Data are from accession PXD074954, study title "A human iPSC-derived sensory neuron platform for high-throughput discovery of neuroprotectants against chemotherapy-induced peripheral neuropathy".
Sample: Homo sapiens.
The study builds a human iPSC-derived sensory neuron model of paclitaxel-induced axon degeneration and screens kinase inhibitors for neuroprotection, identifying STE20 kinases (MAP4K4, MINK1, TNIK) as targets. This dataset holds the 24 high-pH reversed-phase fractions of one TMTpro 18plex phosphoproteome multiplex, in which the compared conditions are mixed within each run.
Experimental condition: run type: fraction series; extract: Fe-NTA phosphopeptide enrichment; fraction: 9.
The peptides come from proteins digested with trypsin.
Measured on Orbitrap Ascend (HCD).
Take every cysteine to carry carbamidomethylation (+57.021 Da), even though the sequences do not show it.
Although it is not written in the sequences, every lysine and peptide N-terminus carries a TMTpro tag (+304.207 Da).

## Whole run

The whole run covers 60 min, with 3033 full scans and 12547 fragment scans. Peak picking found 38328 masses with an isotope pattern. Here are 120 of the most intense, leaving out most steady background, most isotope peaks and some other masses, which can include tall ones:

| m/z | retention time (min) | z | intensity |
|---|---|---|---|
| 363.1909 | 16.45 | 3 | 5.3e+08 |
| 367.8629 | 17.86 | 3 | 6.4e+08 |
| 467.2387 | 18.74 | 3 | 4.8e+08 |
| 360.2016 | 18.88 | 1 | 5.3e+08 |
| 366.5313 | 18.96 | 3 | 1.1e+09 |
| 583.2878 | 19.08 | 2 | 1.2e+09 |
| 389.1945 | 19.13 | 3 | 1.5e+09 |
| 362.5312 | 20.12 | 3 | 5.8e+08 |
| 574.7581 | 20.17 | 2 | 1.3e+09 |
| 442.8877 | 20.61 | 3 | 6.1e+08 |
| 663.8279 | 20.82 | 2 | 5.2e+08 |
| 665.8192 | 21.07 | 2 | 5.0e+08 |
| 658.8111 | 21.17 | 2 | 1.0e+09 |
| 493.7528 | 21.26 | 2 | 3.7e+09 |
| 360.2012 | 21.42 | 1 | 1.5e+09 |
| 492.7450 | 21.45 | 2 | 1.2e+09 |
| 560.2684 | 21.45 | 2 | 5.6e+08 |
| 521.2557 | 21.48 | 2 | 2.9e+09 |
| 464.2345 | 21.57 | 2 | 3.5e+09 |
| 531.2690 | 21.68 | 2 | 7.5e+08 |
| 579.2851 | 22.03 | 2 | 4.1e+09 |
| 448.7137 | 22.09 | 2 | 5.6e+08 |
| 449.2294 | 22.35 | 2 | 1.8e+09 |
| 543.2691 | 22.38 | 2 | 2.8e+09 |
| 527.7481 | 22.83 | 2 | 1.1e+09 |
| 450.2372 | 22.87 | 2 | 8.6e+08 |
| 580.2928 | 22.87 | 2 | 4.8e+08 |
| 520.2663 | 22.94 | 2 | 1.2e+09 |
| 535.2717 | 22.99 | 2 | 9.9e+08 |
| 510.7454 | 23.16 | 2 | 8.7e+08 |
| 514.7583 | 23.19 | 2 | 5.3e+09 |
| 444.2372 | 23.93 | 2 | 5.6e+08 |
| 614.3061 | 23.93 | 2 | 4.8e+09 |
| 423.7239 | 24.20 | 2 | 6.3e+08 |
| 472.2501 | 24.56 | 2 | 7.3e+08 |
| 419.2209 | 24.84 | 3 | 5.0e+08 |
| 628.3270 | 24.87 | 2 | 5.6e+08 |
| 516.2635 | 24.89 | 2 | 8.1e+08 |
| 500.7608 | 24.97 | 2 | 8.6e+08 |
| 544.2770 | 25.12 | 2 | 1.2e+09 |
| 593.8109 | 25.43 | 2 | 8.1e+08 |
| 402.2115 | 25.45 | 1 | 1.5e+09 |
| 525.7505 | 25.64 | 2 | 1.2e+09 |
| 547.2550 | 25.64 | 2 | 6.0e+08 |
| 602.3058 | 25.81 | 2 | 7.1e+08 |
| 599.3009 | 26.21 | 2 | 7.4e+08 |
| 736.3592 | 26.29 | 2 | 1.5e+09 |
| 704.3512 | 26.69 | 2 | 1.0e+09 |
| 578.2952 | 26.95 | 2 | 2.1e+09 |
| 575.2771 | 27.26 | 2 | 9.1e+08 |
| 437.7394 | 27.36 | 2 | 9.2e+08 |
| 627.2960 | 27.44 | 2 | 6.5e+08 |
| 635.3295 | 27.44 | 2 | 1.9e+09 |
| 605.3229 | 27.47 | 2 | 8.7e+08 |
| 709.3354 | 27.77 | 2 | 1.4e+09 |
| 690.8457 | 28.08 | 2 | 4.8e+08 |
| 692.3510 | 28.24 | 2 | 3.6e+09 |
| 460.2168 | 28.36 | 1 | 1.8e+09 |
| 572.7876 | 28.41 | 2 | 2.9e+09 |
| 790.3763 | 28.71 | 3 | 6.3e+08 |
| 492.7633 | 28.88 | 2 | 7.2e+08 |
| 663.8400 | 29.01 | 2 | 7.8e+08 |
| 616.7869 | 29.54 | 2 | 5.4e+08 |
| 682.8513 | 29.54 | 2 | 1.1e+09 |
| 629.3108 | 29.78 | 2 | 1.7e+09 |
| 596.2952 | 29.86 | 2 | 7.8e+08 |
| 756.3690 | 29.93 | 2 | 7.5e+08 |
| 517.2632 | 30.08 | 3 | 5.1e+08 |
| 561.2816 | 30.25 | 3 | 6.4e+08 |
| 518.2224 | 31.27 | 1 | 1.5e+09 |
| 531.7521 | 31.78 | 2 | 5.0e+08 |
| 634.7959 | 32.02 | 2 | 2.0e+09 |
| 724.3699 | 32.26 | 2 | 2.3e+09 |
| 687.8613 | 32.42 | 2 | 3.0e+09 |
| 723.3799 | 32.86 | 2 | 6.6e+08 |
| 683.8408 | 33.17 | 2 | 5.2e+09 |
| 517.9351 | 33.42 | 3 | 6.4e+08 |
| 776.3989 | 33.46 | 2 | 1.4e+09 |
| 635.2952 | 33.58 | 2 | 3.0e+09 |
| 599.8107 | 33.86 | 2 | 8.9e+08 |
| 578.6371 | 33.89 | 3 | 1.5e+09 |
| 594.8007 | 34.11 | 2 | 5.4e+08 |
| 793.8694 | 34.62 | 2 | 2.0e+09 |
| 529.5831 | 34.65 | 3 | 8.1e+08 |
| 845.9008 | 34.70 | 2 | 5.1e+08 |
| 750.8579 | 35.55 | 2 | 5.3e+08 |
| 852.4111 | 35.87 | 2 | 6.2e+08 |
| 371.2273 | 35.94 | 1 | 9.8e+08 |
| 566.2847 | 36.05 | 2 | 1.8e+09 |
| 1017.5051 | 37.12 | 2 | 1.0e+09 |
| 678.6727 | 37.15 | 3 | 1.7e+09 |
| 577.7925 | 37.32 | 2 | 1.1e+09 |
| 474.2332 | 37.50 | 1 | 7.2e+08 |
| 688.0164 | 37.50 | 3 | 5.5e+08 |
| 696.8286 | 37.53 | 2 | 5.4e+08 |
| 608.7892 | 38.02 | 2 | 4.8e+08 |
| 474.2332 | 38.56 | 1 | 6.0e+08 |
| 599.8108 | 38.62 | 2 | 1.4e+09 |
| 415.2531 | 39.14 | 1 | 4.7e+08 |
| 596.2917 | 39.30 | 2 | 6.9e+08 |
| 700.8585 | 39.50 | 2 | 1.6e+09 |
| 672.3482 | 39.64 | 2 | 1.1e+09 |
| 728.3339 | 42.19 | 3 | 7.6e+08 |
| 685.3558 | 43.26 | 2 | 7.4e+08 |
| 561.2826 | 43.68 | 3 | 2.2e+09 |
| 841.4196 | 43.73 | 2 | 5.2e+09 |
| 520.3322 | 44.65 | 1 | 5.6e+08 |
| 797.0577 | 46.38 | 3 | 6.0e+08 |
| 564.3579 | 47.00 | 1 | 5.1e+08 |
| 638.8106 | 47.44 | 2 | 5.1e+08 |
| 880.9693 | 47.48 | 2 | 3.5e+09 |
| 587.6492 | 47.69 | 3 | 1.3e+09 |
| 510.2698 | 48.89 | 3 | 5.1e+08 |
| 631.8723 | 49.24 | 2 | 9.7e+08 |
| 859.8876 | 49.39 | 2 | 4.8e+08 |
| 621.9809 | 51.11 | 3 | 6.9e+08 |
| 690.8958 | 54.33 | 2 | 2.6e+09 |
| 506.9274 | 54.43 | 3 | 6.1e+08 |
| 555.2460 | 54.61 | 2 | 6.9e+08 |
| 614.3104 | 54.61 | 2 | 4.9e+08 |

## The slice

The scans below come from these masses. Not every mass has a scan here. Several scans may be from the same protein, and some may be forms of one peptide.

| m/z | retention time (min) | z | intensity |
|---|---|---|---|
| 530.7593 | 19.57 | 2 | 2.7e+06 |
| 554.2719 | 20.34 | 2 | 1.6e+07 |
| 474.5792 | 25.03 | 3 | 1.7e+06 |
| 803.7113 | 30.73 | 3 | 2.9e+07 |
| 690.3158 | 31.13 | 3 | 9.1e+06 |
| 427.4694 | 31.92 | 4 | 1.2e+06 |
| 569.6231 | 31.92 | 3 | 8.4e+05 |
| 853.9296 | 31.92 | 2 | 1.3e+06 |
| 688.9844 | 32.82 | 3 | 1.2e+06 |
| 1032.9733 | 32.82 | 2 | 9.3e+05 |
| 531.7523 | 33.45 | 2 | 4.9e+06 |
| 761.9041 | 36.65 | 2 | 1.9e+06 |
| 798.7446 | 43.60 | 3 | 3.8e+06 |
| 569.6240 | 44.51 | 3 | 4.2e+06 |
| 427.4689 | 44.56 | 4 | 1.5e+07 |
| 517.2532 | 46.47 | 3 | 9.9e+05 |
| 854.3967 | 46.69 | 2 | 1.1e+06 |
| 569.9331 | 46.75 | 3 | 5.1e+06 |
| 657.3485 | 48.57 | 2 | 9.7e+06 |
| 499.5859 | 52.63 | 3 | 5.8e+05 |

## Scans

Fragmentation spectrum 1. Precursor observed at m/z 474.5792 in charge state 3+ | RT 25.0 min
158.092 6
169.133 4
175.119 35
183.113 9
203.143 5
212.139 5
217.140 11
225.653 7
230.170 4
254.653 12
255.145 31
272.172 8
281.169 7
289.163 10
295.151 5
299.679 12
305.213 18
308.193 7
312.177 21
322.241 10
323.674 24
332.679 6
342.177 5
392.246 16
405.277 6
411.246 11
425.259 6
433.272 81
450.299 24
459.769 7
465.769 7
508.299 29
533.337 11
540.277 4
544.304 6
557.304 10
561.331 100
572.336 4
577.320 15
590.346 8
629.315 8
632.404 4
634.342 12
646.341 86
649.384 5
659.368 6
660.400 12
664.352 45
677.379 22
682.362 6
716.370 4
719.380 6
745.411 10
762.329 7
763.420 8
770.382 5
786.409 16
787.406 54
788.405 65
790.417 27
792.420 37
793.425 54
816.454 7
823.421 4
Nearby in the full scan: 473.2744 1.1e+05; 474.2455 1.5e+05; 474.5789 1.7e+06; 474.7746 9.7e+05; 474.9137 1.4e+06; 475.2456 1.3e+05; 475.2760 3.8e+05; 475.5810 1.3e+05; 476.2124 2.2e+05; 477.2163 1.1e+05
Interpreted peaks:
- y1-NH3, 158.092
- y1, 175.119
- y4²⁺, 254.653
- y5-H3PO4²⁺, 289.163
- y2-NH3, 295.151
- tag ion, 305.213
- y2, 312.177
- y6-H3PO4²⁺, 332.679
- a1, 405.277
- y3, 411.246
- b1, 433.272
- y4, 508.299
- a2, 533.337
- b2-NH3, 544.304
- b2, 561.331
- y5-H3PO4, 577.320
- a3, 632.404
- b3, 660.400
- y6-H3PO4, 664.352
- y6, 762.329
- y7-H3PO4, 763.420
- b5-H3PO4, 816.454
Assignment: QQVSS(ph)PVHR [firm]
Source protein: Zinc finger protein with KRAB and SCAN domains 2 (ZKSCAN2, Q63HK3)

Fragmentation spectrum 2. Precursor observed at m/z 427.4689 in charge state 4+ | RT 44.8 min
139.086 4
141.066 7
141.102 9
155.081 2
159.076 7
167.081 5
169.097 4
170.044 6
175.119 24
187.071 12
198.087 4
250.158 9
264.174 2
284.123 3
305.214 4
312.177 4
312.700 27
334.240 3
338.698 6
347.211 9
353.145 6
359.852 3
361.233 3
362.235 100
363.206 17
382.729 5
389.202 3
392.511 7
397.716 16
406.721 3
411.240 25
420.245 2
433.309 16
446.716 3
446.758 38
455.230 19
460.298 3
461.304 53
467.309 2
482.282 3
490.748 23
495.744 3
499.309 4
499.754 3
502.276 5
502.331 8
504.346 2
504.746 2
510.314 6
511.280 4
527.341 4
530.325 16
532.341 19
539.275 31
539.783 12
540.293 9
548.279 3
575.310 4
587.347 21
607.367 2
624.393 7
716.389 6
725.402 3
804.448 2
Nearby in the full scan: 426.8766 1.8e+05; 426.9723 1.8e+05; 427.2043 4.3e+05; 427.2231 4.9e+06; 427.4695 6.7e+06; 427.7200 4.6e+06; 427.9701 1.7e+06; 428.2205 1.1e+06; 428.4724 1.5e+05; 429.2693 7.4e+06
Interpreted peaks:
- int. AP-CO, 141.102
- int. AD-CO, 159.076
- int. AP, 169.097
- y1, 175.119
- int. AD, 187.071
- y4²⁺, 250.158
- int. PAD, 284.123
- tag ion, 305.214
- a1, 334.240
- b1, 362.235
- y6²⁺, 363.206
- y10³⁺, 392.511
- y7-H3PO4²⁺, 397.716
- a2, 433.309
- y8-H3PO4²⁺, 455.230
- b2, 461.304
- y4-NH3, 482.282
- y9-H3PO4²⁺, 490.748
- y4, 499.309
- a3, 504.346
- b3, 532.341
- y10-H3PO4²⁺, 539.275
- y6, 725.402
Assignment: GVAPADS(ph)PEAPRR [firm]
Source protein: Ankyrin repeat and IBR domain-containing protein 1 (ANKIB1, Q9P2G1)

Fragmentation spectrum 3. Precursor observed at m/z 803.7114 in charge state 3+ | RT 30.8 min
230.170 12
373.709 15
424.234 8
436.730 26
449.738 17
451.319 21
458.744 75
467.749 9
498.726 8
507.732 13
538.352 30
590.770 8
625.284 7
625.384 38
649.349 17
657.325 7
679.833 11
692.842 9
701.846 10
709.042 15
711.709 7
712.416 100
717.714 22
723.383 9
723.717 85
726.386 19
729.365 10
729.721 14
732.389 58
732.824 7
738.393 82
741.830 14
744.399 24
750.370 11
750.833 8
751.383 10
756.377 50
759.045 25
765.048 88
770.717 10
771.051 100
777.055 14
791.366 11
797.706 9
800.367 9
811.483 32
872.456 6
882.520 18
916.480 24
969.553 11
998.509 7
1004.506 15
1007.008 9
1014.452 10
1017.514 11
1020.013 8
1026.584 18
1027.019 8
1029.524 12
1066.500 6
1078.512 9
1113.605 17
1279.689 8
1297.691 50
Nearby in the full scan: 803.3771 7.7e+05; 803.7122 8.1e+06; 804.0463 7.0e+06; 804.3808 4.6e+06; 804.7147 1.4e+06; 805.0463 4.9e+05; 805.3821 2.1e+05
Interpreted peaks:
- b4-H3PO4²⁺, 373.709
- b5-H3PO4²⁺, 424.234
- y1, 451.319
- b6-H3PO4²⁺, 507.732
- y2, 538.352
- y3, 625.384
- y11²⁺, 649.349
- y4, 712.416
- b3, 729.365
- b12-H3PO4²⁺, 750.833
- precursor-H3PO4³⁺, 771.051
- precursor-H2O³⁺, 797.706
- b13-H3PO4²⁺, 800.367
- y5, 811.483
- y6, 882.520
- y7, 969.553
- b6-H3PO4, 1014.452
- y9, 1113.605
- y11-H2O, 1279.689
- y11, 1297.691
Assignment: T(ph)SRDTS(ph)PSSGSAVSSSK [tentative]; TS(ph)RDTS(ph)PSSGSAVSSSK [tentative]
The fragments leave the site open.
Source protein: Periphilin-1 (PPHLN1, Q8NEY8)

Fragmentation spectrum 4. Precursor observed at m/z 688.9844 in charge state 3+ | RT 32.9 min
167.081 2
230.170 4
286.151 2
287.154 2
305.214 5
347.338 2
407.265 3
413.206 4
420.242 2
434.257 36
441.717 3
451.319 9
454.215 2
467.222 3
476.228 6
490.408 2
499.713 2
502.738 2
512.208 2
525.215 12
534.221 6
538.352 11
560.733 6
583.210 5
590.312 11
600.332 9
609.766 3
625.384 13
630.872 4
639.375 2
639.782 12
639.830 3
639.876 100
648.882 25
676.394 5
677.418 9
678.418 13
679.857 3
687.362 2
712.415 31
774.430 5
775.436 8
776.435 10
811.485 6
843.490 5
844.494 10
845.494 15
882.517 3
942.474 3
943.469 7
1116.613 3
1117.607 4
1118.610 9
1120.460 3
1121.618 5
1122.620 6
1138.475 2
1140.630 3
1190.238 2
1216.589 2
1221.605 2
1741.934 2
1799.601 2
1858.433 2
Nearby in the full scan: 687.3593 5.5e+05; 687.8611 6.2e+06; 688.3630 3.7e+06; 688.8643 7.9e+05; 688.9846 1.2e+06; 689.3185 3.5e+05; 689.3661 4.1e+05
Interpreted peaks:
- tag ion, 305.214
- b1, 420.242
- y1, 451.319
- y2, 538.352
- b3-H3PO4, 590.312
- y3, 625.384
- b4-H3PO4, 687.362
- y4, 712.415
- y5, 811.485
- y6, 882.517
Assignment: DTS(ph)PSS(ph)GSAVSSSK [tentative]; DTS(ph)PS(ph)SGSAVSSSK [speculative]; DT(ph)SPSS(ph)GSAVSSSK [speculative]; DT(ph)SPS(ph)SGSAVSSSK [speculative]
The fragments leave the site open.
Source protein: Periphilin-1 (PPHLN1, Q8NEY8)

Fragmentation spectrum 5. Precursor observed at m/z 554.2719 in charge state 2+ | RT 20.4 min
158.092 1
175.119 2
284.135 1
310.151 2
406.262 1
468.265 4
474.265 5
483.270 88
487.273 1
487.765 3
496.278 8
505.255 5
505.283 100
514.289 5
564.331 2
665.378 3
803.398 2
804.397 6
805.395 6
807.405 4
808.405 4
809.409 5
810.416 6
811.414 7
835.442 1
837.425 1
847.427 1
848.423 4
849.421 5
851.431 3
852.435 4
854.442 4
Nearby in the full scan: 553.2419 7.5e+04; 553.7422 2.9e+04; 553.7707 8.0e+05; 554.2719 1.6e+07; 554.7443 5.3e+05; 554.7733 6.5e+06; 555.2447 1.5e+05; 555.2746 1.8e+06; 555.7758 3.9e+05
Interpreted peaks:
- y1-NH3, 158.092
- y1, 175.119
- b1, 406.262
- precursor-H3PO4²⁺, 505.283
- b3, 564.331
- b4, 665.378
- b6-H3PO4, 835.442
Assignment: TSATTS(ph)R [tentative]; TSATT(ph)SR [tentative]
The fragments leave the site open.
Source protein: Protein CBFA2T2 (CBFA2T2, O43439)

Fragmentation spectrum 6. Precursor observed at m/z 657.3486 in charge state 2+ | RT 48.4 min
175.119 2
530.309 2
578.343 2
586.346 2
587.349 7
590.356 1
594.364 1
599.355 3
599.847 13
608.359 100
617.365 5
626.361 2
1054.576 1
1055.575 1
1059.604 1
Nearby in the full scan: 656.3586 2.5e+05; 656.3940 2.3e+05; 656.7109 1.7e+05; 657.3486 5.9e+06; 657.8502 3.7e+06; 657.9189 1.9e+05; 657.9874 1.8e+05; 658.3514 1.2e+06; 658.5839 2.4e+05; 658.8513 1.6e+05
Interpreted peaks:
- y1, 175.119
- b2, 590.356
- precursor-H3PO4²⁺, 608.359
- y6-H3PO4, 626.361
Assignment: ERPLS(ph)ATR [tentative]; ERPLSAT(ph)R [speculative]
The fragments leave the site open.
Source protein: Katanin-interacting protein (KATNIP, O60303)

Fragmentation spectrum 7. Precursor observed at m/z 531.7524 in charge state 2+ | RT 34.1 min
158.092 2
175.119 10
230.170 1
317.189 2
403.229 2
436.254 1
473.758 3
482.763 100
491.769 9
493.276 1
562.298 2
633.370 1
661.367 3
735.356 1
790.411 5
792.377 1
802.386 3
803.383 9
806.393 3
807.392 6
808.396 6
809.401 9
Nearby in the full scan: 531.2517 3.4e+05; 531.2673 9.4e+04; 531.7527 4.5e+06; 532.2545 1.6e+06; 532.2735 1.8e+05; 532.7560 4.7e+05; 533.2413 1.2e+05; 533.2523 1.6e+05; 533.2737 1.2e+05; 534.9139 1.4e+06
Interpreted peaks: none
Assignment: not identified

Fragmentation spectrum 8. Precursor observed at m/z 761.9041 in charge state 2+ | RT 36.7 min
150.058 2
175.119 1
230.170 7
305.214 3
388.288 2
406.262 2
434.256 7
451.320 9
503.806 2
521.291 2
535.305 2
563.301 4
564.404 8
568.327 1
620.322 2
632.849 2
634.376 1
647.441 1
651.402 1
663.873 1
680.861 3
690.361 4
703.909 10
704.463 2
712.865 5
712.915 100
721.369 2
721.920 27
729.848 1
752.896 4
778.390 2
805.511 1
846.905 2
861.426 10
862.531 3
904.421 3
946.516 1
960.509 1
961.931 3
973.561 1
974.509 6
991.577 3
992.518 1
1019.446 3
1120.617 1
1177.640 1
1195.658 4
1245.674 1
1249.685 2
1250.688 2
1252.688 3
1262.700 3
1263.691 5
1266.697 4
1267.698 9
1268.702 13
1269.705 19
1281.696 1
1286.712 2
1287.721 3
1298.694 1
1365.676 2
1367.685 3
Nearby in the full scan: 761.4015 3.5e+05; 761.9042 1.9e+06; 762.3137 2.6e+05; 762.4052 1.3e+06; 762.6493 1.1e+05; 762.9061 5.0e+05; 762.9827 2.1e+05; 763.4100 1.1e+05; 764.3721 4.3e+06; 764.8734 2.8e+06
Interpreted peaks:
- tag ion, 305.214
- a1, 406.262
- b1, 434.256
- y1, 451.320
- a2, 535.305
- b2, 563.301
- y2, 564.404
- b3, 620.322
- y3-H3PO4, 647.441
- y4-H3PO4, 704.463
- precursor-H3PO4²⁺, 712.915
- b4, 721.369
- precursor-H2O²⁺, 752.896
- b5, 778.390
- y5-H3PO4, 805.511
- b6-H3PO4, 861.426
- y6-H3PO4, 862.531
- y6, 960.509
- b7-H3PO4, 974.509
- y7-H3PO4, 991.577
Assignment: EEGTGT(ph)LK [firm]
Source protein: Talin-2 (TLN2, Q9Y4G6)

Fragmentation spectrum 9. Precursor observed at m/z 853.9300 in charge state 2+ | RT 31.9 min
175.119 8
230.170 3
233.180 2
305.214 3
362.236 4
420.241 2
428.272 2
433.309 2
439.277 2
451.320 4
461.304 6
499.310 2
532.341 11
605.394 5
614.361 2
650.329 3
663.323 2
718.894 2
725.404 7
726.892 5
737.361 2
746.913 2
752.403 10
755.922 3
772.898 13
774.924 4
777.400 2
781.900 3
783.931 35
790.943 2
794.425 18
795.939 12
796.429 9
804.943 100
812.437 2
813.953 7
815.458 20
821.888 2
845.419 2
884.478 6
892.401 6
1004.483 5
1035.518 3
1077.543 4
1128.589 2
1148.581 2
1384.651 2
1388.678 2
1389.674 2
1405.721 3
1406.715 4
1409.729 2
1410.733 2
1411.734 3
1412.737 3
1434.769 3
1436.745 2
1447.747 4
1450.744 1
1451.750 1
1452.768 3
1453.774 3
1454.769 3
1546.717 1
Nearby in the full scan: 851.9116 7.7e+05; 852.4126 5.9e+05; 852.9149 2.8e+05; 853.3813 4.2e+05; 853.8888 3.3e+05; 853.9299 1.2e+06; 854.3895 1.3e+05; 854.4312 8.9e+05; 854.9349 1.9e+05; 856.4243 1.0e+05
The same neutral mass as scan 2, in a different charge state, but 13 min earlier. Shared peaks include that scan's b1, b2, b3, y1, y4 and y6.
Interpreted peaks:
- y1, 175.119
- tag ion, 305.214
- b1, 362.236
- y3, 428.272
- a2, 433.309
- b2, 461.304
- y4, 499.310
- b3, 532.341
- y6, 725.404
- y7-H3PO4, 794.425
- precursor-H3PO4²⁺, 804.943
- b6, 815.458
- precursor-NH3²⁺, 845.419
- b7-H3PO4, 884.478
- y7, 892.401
- y10-H3PO4, 1077.543
- y11-H3PO4, 1148.581
- b12-H3PO4, 1434.769
Assignment: GVAPADS(ph)PEAPRR [firm]
Source protein: Ankyrin repeat and IBR domain-containing protein 1 (ANKIB1, Q9P2G1)

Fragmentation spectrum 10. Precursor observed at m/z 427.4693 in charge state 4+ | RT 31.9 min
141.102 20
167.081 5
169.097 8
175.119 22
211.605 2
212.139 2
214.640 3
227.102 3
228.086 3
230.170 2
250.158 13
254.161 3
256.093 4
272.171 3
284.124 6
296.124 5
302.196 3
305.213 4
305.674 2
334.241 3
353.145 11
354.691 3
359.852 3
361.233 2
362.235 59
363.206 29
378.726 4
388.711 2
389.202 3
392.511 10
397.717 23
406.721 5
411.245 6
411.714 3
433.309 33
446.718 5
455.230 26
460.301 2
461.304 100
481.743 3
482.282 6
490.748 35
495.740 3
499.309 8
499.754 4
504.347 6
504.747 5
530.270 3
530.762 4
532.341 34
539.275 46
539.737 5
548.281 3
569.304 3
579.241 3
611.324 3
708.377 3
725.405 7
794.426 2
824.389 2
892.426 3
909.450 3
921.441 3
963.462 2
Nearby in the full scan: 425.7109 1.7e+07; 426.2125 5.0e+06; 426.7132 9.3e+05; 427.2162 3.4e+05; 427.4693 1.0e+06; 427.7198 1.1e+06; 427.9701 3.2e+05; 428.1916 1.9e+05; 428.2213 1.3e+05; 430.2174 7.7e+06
The same precursor as scan 2, but 13 min earlier. Recurring here: scan 2's b2, b3, y1, y4, y4²⁺, y6, y6²⁺ and y10³⁺.
Interpreted peaks:
- int. AP-CO, 141.102
- int. AP, 169.097
- y1, 175.119
- y3²⁺, 214.640
- int. PE, 227.102
- y4²⁺, 250.158
- int. PR, 254.161
- int. PAD, 284.124
- tag ion, 305.213
- y5-H2O²⁺, 305.674
- a1, 334.241
- y6-NH3²⁺, 354.691
- b1, 362.235
- y6²⁺, 363.206
- y10³⁺, 392.511
- y7-H3PO4²⁺, 397.717
- y3-NH3, 411.245
- a2, 433.309
- y8-H3PO4²⁺, 455.230
- b2, 461.304
- y4-NH3, 482.282
- y9-H3PO4²⁺, 490.748
- y4, 499.309
- a3, 504.347
- b3, 532.341
- y10-H3PO4²⁺, 539.275
- y9²⁺, 539.737
- y5-NH3, 611.324
- y6-NH3, 708.377
- y6, 725.405
- y7-H3PO4, 794.426
- y8-H3PO4, 909.450
Assignment: GVAPADS(ph)PEAPRR [firm]
Source protein: Ankyrin repeat and IBR domain-containing protein 1 (ANKIB1, Q9P2G1)

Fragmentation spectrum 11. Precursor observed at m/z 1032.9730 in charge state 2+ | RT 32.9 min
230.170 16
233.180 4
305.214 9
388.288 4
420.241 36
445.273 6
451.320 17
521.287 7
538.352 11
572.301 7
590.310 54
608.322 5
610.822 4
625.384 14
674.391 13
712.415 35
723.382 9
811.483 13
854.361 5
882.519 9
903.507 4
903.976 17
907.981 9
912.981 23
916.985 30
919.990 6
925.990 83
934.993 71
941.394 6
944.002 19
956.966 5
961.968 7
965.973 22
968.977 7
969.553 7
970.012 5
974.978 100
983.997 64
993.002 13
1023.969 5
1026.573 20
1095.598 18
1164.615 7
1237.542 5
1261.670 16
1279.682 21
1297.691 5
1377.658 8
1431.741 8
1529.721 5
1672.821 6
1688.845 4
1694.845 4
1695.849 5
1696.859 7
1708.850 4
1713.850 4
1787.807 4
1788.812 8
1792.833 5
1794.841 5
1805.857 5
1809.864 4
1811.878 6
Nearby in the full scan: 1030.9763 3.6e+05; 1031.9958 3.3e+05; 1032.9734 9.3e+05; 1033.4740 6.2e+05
Interpreted peaks:
- tag ion, 305.214
- b1, 420.241
- y1, 451.320
- b2, 521.287
- y2, 538.352
- b3-H3PO4, 590.310
- y3, 625.384
- y4, 712.415
- y5, 811.483
- b5-H2O, 854.361
- y6, 882.519
- b6-H3PO4, 941.394
- y7, 969.553
- precursor-H2O²⁺, 1023.969
- y8, 1026.573
- y9-H3PO4, 1095.598
- y11-H3PO4, 1279.682
- y11, 1377.658
Assignment: DTS(ph)PSS(ph)GSAVSSSK [fair]; DTS(ph)PS(ph)SGSAVSSSK [speculative]
The fragments leave the site open.
Source protein: Periphilin-1 (PPHLN1, Q8NEY8)

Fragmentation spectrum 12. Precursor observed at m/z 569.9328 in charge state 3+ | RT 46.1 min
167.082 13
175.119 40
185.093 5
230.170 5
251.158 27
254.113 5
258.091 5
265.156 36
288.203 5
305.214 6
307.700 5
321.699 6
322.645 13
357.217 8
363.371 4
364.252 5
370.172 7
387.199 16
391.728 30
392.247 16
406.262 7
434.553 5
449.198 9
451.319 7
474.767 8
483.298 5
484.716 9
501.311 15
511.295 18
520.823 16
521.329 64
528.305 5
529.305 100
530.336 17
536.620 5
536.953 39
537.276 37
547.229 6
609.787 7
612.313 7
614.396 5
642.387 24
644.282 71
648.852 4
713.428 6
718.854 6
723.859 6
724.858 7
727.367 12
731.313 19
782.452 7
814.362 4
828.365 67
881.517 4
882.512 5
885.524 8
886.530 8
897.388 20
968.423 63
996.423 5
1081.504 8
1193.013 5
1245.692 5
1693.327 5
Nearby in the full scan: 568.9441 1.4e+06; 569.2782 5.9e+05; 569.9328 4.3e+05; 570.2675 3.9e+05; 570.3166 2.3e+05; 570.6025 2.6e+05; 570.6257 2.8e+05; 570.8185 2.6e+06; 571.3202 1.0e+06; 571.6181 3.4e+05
Interpreted peaks:
- int. PS-H2O, 167.082
- y1, 175.119
- int. PS, 185.093
- int. PC, 258.091
- b2²⁺, 265.156
- tag ion, 305.214
- b3²⁺, 321.699
- y5²⁺, 322.645
- b4²⁺, 357.217
- a1, 364.252
- y3-NH3, 370.172
- y3, 387.199
- b5-H3PO4²⁺, 391.728
- b1, 392.247
- y8-H3PO4²⁺, 449.198
- y9-H3PO4²⁺, 484.716
- a2, 501.311
- b2-H2O, 511.295
- b2, 529.305
- precursor-H3PO4³⁺, 537.276
- y4, 547.229
- y11-H3PO4²⁺, 609.787
- b9-H3PO4²⁺, 612.313
- a3, 614.396
- b3, 642.387
- y5, 644.282
- b4, 713.428
- y6, 731.313
- b5-H3PO4, 782.452
- y7, 828.365
- y8-H3PO4, 897.388
- y9-H3PO4, 968.423
- y10-H3PO4, 1081.504
Assignment: SHIAS(ph)PSPCPDR [firm]
Source protein: Centriole and centriolar satellite protein OFD1 (OFD1, O75665)

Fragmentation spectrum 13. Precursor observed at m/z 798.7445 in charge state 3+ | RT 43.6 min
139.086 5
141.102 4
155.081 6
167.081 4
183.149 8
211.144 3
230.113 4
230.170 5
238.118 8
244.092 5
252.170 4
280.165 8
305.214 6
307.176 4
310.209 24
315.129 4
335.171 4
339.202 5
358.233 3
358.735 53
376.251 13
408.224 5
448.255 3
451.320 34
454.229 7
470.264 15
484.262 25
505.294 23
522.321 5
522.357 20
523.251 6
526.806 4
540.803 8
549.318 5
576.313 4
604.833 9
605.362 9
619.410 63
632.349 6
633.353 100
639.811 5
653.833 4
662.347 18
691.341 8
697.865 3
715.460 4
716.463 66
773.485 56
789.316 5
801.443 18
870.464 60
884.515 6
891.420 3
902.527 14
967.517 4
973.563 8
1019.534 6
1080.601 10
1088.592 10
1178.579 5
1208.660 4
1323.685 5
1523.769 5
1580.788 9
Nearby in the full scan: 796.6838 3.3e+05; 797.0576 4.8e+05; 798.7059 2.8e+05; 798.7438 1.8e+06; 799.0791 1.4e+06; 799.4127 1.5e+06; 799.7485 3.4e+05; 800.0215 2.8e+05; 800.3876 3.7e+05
Interpreted peaks:
- int. GP, 155.081
- int. PL-CO, 183.149
- int. PL, 211.144
- int. QD, 244.092
- tag ion, 305.214
- y3²⁺, 310.209
- int. QDA, 315.129
- int. PLQ, 339.202
- y4²⁺, 358.735
- b1, 376.251
- y1, 451.320
- int. PLQD, 454.229
- b2, 505.294
- y2, 522.357
- a3, 605.362
- y3, 619.410
- b3, 633.353
- y4, 716.463
- y5, 773.485
- b5, 801.443
- b6-H3PO4, 870.464
- y6-H2O, 884.515
- y6, 902.527
- b7-H3PO4, 967.517
- y7, 973.563
- b8-H3PO4, 1080.601
- y8, 1088.592
- b8, 1178.579
- b9-H3PO4, 1208.660
- b10-H3PO4, 1323.685
- b12-H3PO4, 1523.769
- b13-H3PO4, 1580.788
Assignment: AEQPAS(ph)PLQDAEGPPAK [firm]
Source protein: Katanin-interacting protein (KATNIP, O60303)

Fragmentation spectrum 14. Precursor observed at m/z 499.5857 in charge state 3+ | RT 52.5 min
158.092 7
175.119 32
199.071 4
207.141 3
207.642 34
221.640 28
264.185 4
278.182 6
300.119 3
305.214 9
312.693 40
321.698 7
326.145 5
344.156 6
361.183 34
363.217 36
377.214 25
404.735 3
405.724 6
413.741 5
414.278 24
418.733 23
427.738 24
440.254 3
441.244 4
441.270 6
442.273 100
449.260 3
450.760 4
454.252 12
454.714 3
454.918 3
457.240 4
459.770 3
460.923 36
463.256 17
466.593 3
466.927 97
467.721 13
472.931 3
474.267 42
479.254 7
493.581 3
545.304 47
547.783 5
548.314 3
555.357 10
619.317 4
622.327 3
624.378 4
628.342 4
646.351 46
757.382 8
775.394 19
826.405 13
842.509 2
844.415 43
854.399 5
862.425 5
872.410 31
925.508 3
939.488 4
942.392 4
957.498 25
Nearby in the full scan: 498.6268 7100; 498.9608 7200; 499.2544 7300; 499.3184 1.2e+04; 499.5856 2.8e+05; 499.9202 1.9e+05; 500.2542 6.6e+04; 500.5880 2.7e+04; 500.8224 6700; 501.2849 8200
Interpreted peaks:
- y1-NH3, 158.092
- y1, 175.119
- b1²⁺, 221.640
- b2²⁺, 278.182
- tag ion, 305.214
- b3-H3PO4²⁺, 312.693
- y3-NH3, 344.156
- y3, 361.183
- b4-H3PO4²⁺, 377.214
- a1, 414.278
- b5-H3PO4²⁺, 427.738
- b1, 442.273
- y4-NH3, 457.240
- b6-H3PO4²⁺, 463.256
- precursor-H3PO4³⁺, 466.927
- b5-H2O²⁺, 467.721
- y4, 474.267
- y9-H3PO4²⁺, 479.254
- precursor-H2O³⁺, 493.581
- y5, 545.304
- b8-H3PO4²⁺, 548.314
- b2, 555.357
- b3-H3PO4, 624.378
- y6-H2O, 628.342
- y6, 646.351
- y7-H2O, 757.382
- y7, 775.394
- y8-H3PO4, 844.415
- b6-H3PO4, 925.508
- y8, 942.392
- y9-H3PO4, 957.498
Assignment: HLS(ph)ETALGER [firm]
Source protein: KAT8 regulatory NSL complex subunit 1-like protein (KANSL1L, A0AUZ9)

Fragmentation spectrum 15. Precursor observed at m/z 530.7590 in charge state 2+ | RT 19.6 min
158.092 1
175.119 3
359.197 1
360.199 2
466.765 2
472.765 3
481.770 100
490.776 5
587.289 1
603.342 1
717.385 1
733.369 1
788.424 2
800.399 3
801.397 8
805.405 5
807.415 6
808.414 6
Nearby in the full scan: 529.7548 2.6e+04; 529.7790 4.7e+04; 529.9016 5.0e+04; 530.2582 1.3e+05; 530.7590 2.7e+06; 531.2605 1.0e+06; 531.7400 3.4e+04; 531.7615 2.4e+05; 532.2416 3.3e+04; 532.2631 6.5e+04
Interpreted peaks:
- y1-NH3, 158.092
- y1, 175.119
- y4, 360.199
- precursor-H3PO4²⁺, 481.770
- y7-H3PO4, 587.289
- b4-H3PO4, 603.342
- b6-H3PO4, 717.385
- b7-H3PO4, 788.424
Assignment: ASAS(ph)GGAR [tentative]; AS(ph)ASGGAR [tentative]
The fragments leave the site open.
Source protein: Zinc finger SWIM domain-containing protein 8 (ZSWIM8, A7E2V4)

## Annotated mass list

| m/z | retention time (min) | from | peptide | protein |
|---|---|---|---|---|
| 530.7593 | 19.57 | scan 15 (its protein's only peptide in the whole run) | ASAS(ph)GGAR (site uncertain) | ZSWIM8 (rests on one peptide) |
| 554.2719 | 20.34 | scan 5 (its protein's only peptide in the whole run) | TSATTS(ph)R (site uncertain) | CBFA2T2 (rests on one peptide) |
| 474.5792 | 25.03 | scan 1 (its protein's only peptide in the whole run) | QQVSS(ph)PVHR | ZKSCAN2 (rests on one peptide) |
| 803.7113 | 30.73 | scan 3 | T(ph)SRDTS(ph)PSSGSAVSSSK (site uncertain) | PPHLN1 |
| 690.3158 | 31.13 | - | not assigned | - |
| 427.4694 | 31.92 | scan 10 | GVAPADS(ph)PEAPRR | ANKIB1 |
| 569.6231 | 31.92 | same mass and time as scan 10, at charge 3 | GVAPADS(ph)PEAPRR | ANKIB1 |
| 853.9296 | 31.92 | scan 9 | GVAPADS(ph)PEAPRR | ANKIB1 |
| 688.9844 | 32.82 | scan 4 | DTS(ph)PSS(ph)GSAVSSSK (site uncertain) | PPHLN1 |
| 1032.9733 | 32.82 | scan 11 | DTS(ph)PSS(ph)GSAVSSSK (site uncertain) | PPHLN1 |
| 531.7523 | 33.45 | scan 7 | not assigned | - |
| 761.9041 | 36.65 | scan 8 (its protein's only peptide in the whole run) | EEGTGT(ph)LK | TLN2 (rests on one peptide) |
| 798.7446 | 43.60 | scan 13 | AEQPAS(ph)PLQDAEGPPAK | KATNIP |
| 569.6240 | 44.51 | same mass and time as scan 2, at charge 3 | GVAPADS(ph)PEAPRR | ANKIB1 |
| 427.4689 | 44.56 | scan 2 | GVAPADS(ph)PEAPRR | ANKIB1 |
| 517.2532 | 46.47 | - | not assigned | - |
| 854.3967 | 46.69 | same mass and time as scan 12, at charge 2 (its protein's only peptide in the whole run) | SHIAS(ph)PSPCPDR | OFD1 (rests on one peptide) |
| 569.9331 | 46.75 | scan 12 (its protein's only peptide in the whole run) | SHIAS(ph)PSPCPDR | OFD1 (rests on one peptide) |
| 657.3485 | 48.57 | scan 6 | ERPLS(ph)ATR (site uncertain) | KATNIP |
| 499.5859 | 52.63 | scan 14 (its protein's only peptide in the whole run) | HLS(ph)ETALGER | KANSL1L (rests on one peptide) |

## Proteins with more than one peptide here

- Scans 3, 4 and 11: 2 peptides of Periphilin-1 (PPHLN1, Q8NEY8). These scans cover residues 200-216 of its 458 residues.
- Scans 6 and 13: 2 peptides of Katanin-interacting protein (KATNIP, O60303). These scans cover residues 320-327 and 363-379 of its 1618 residues.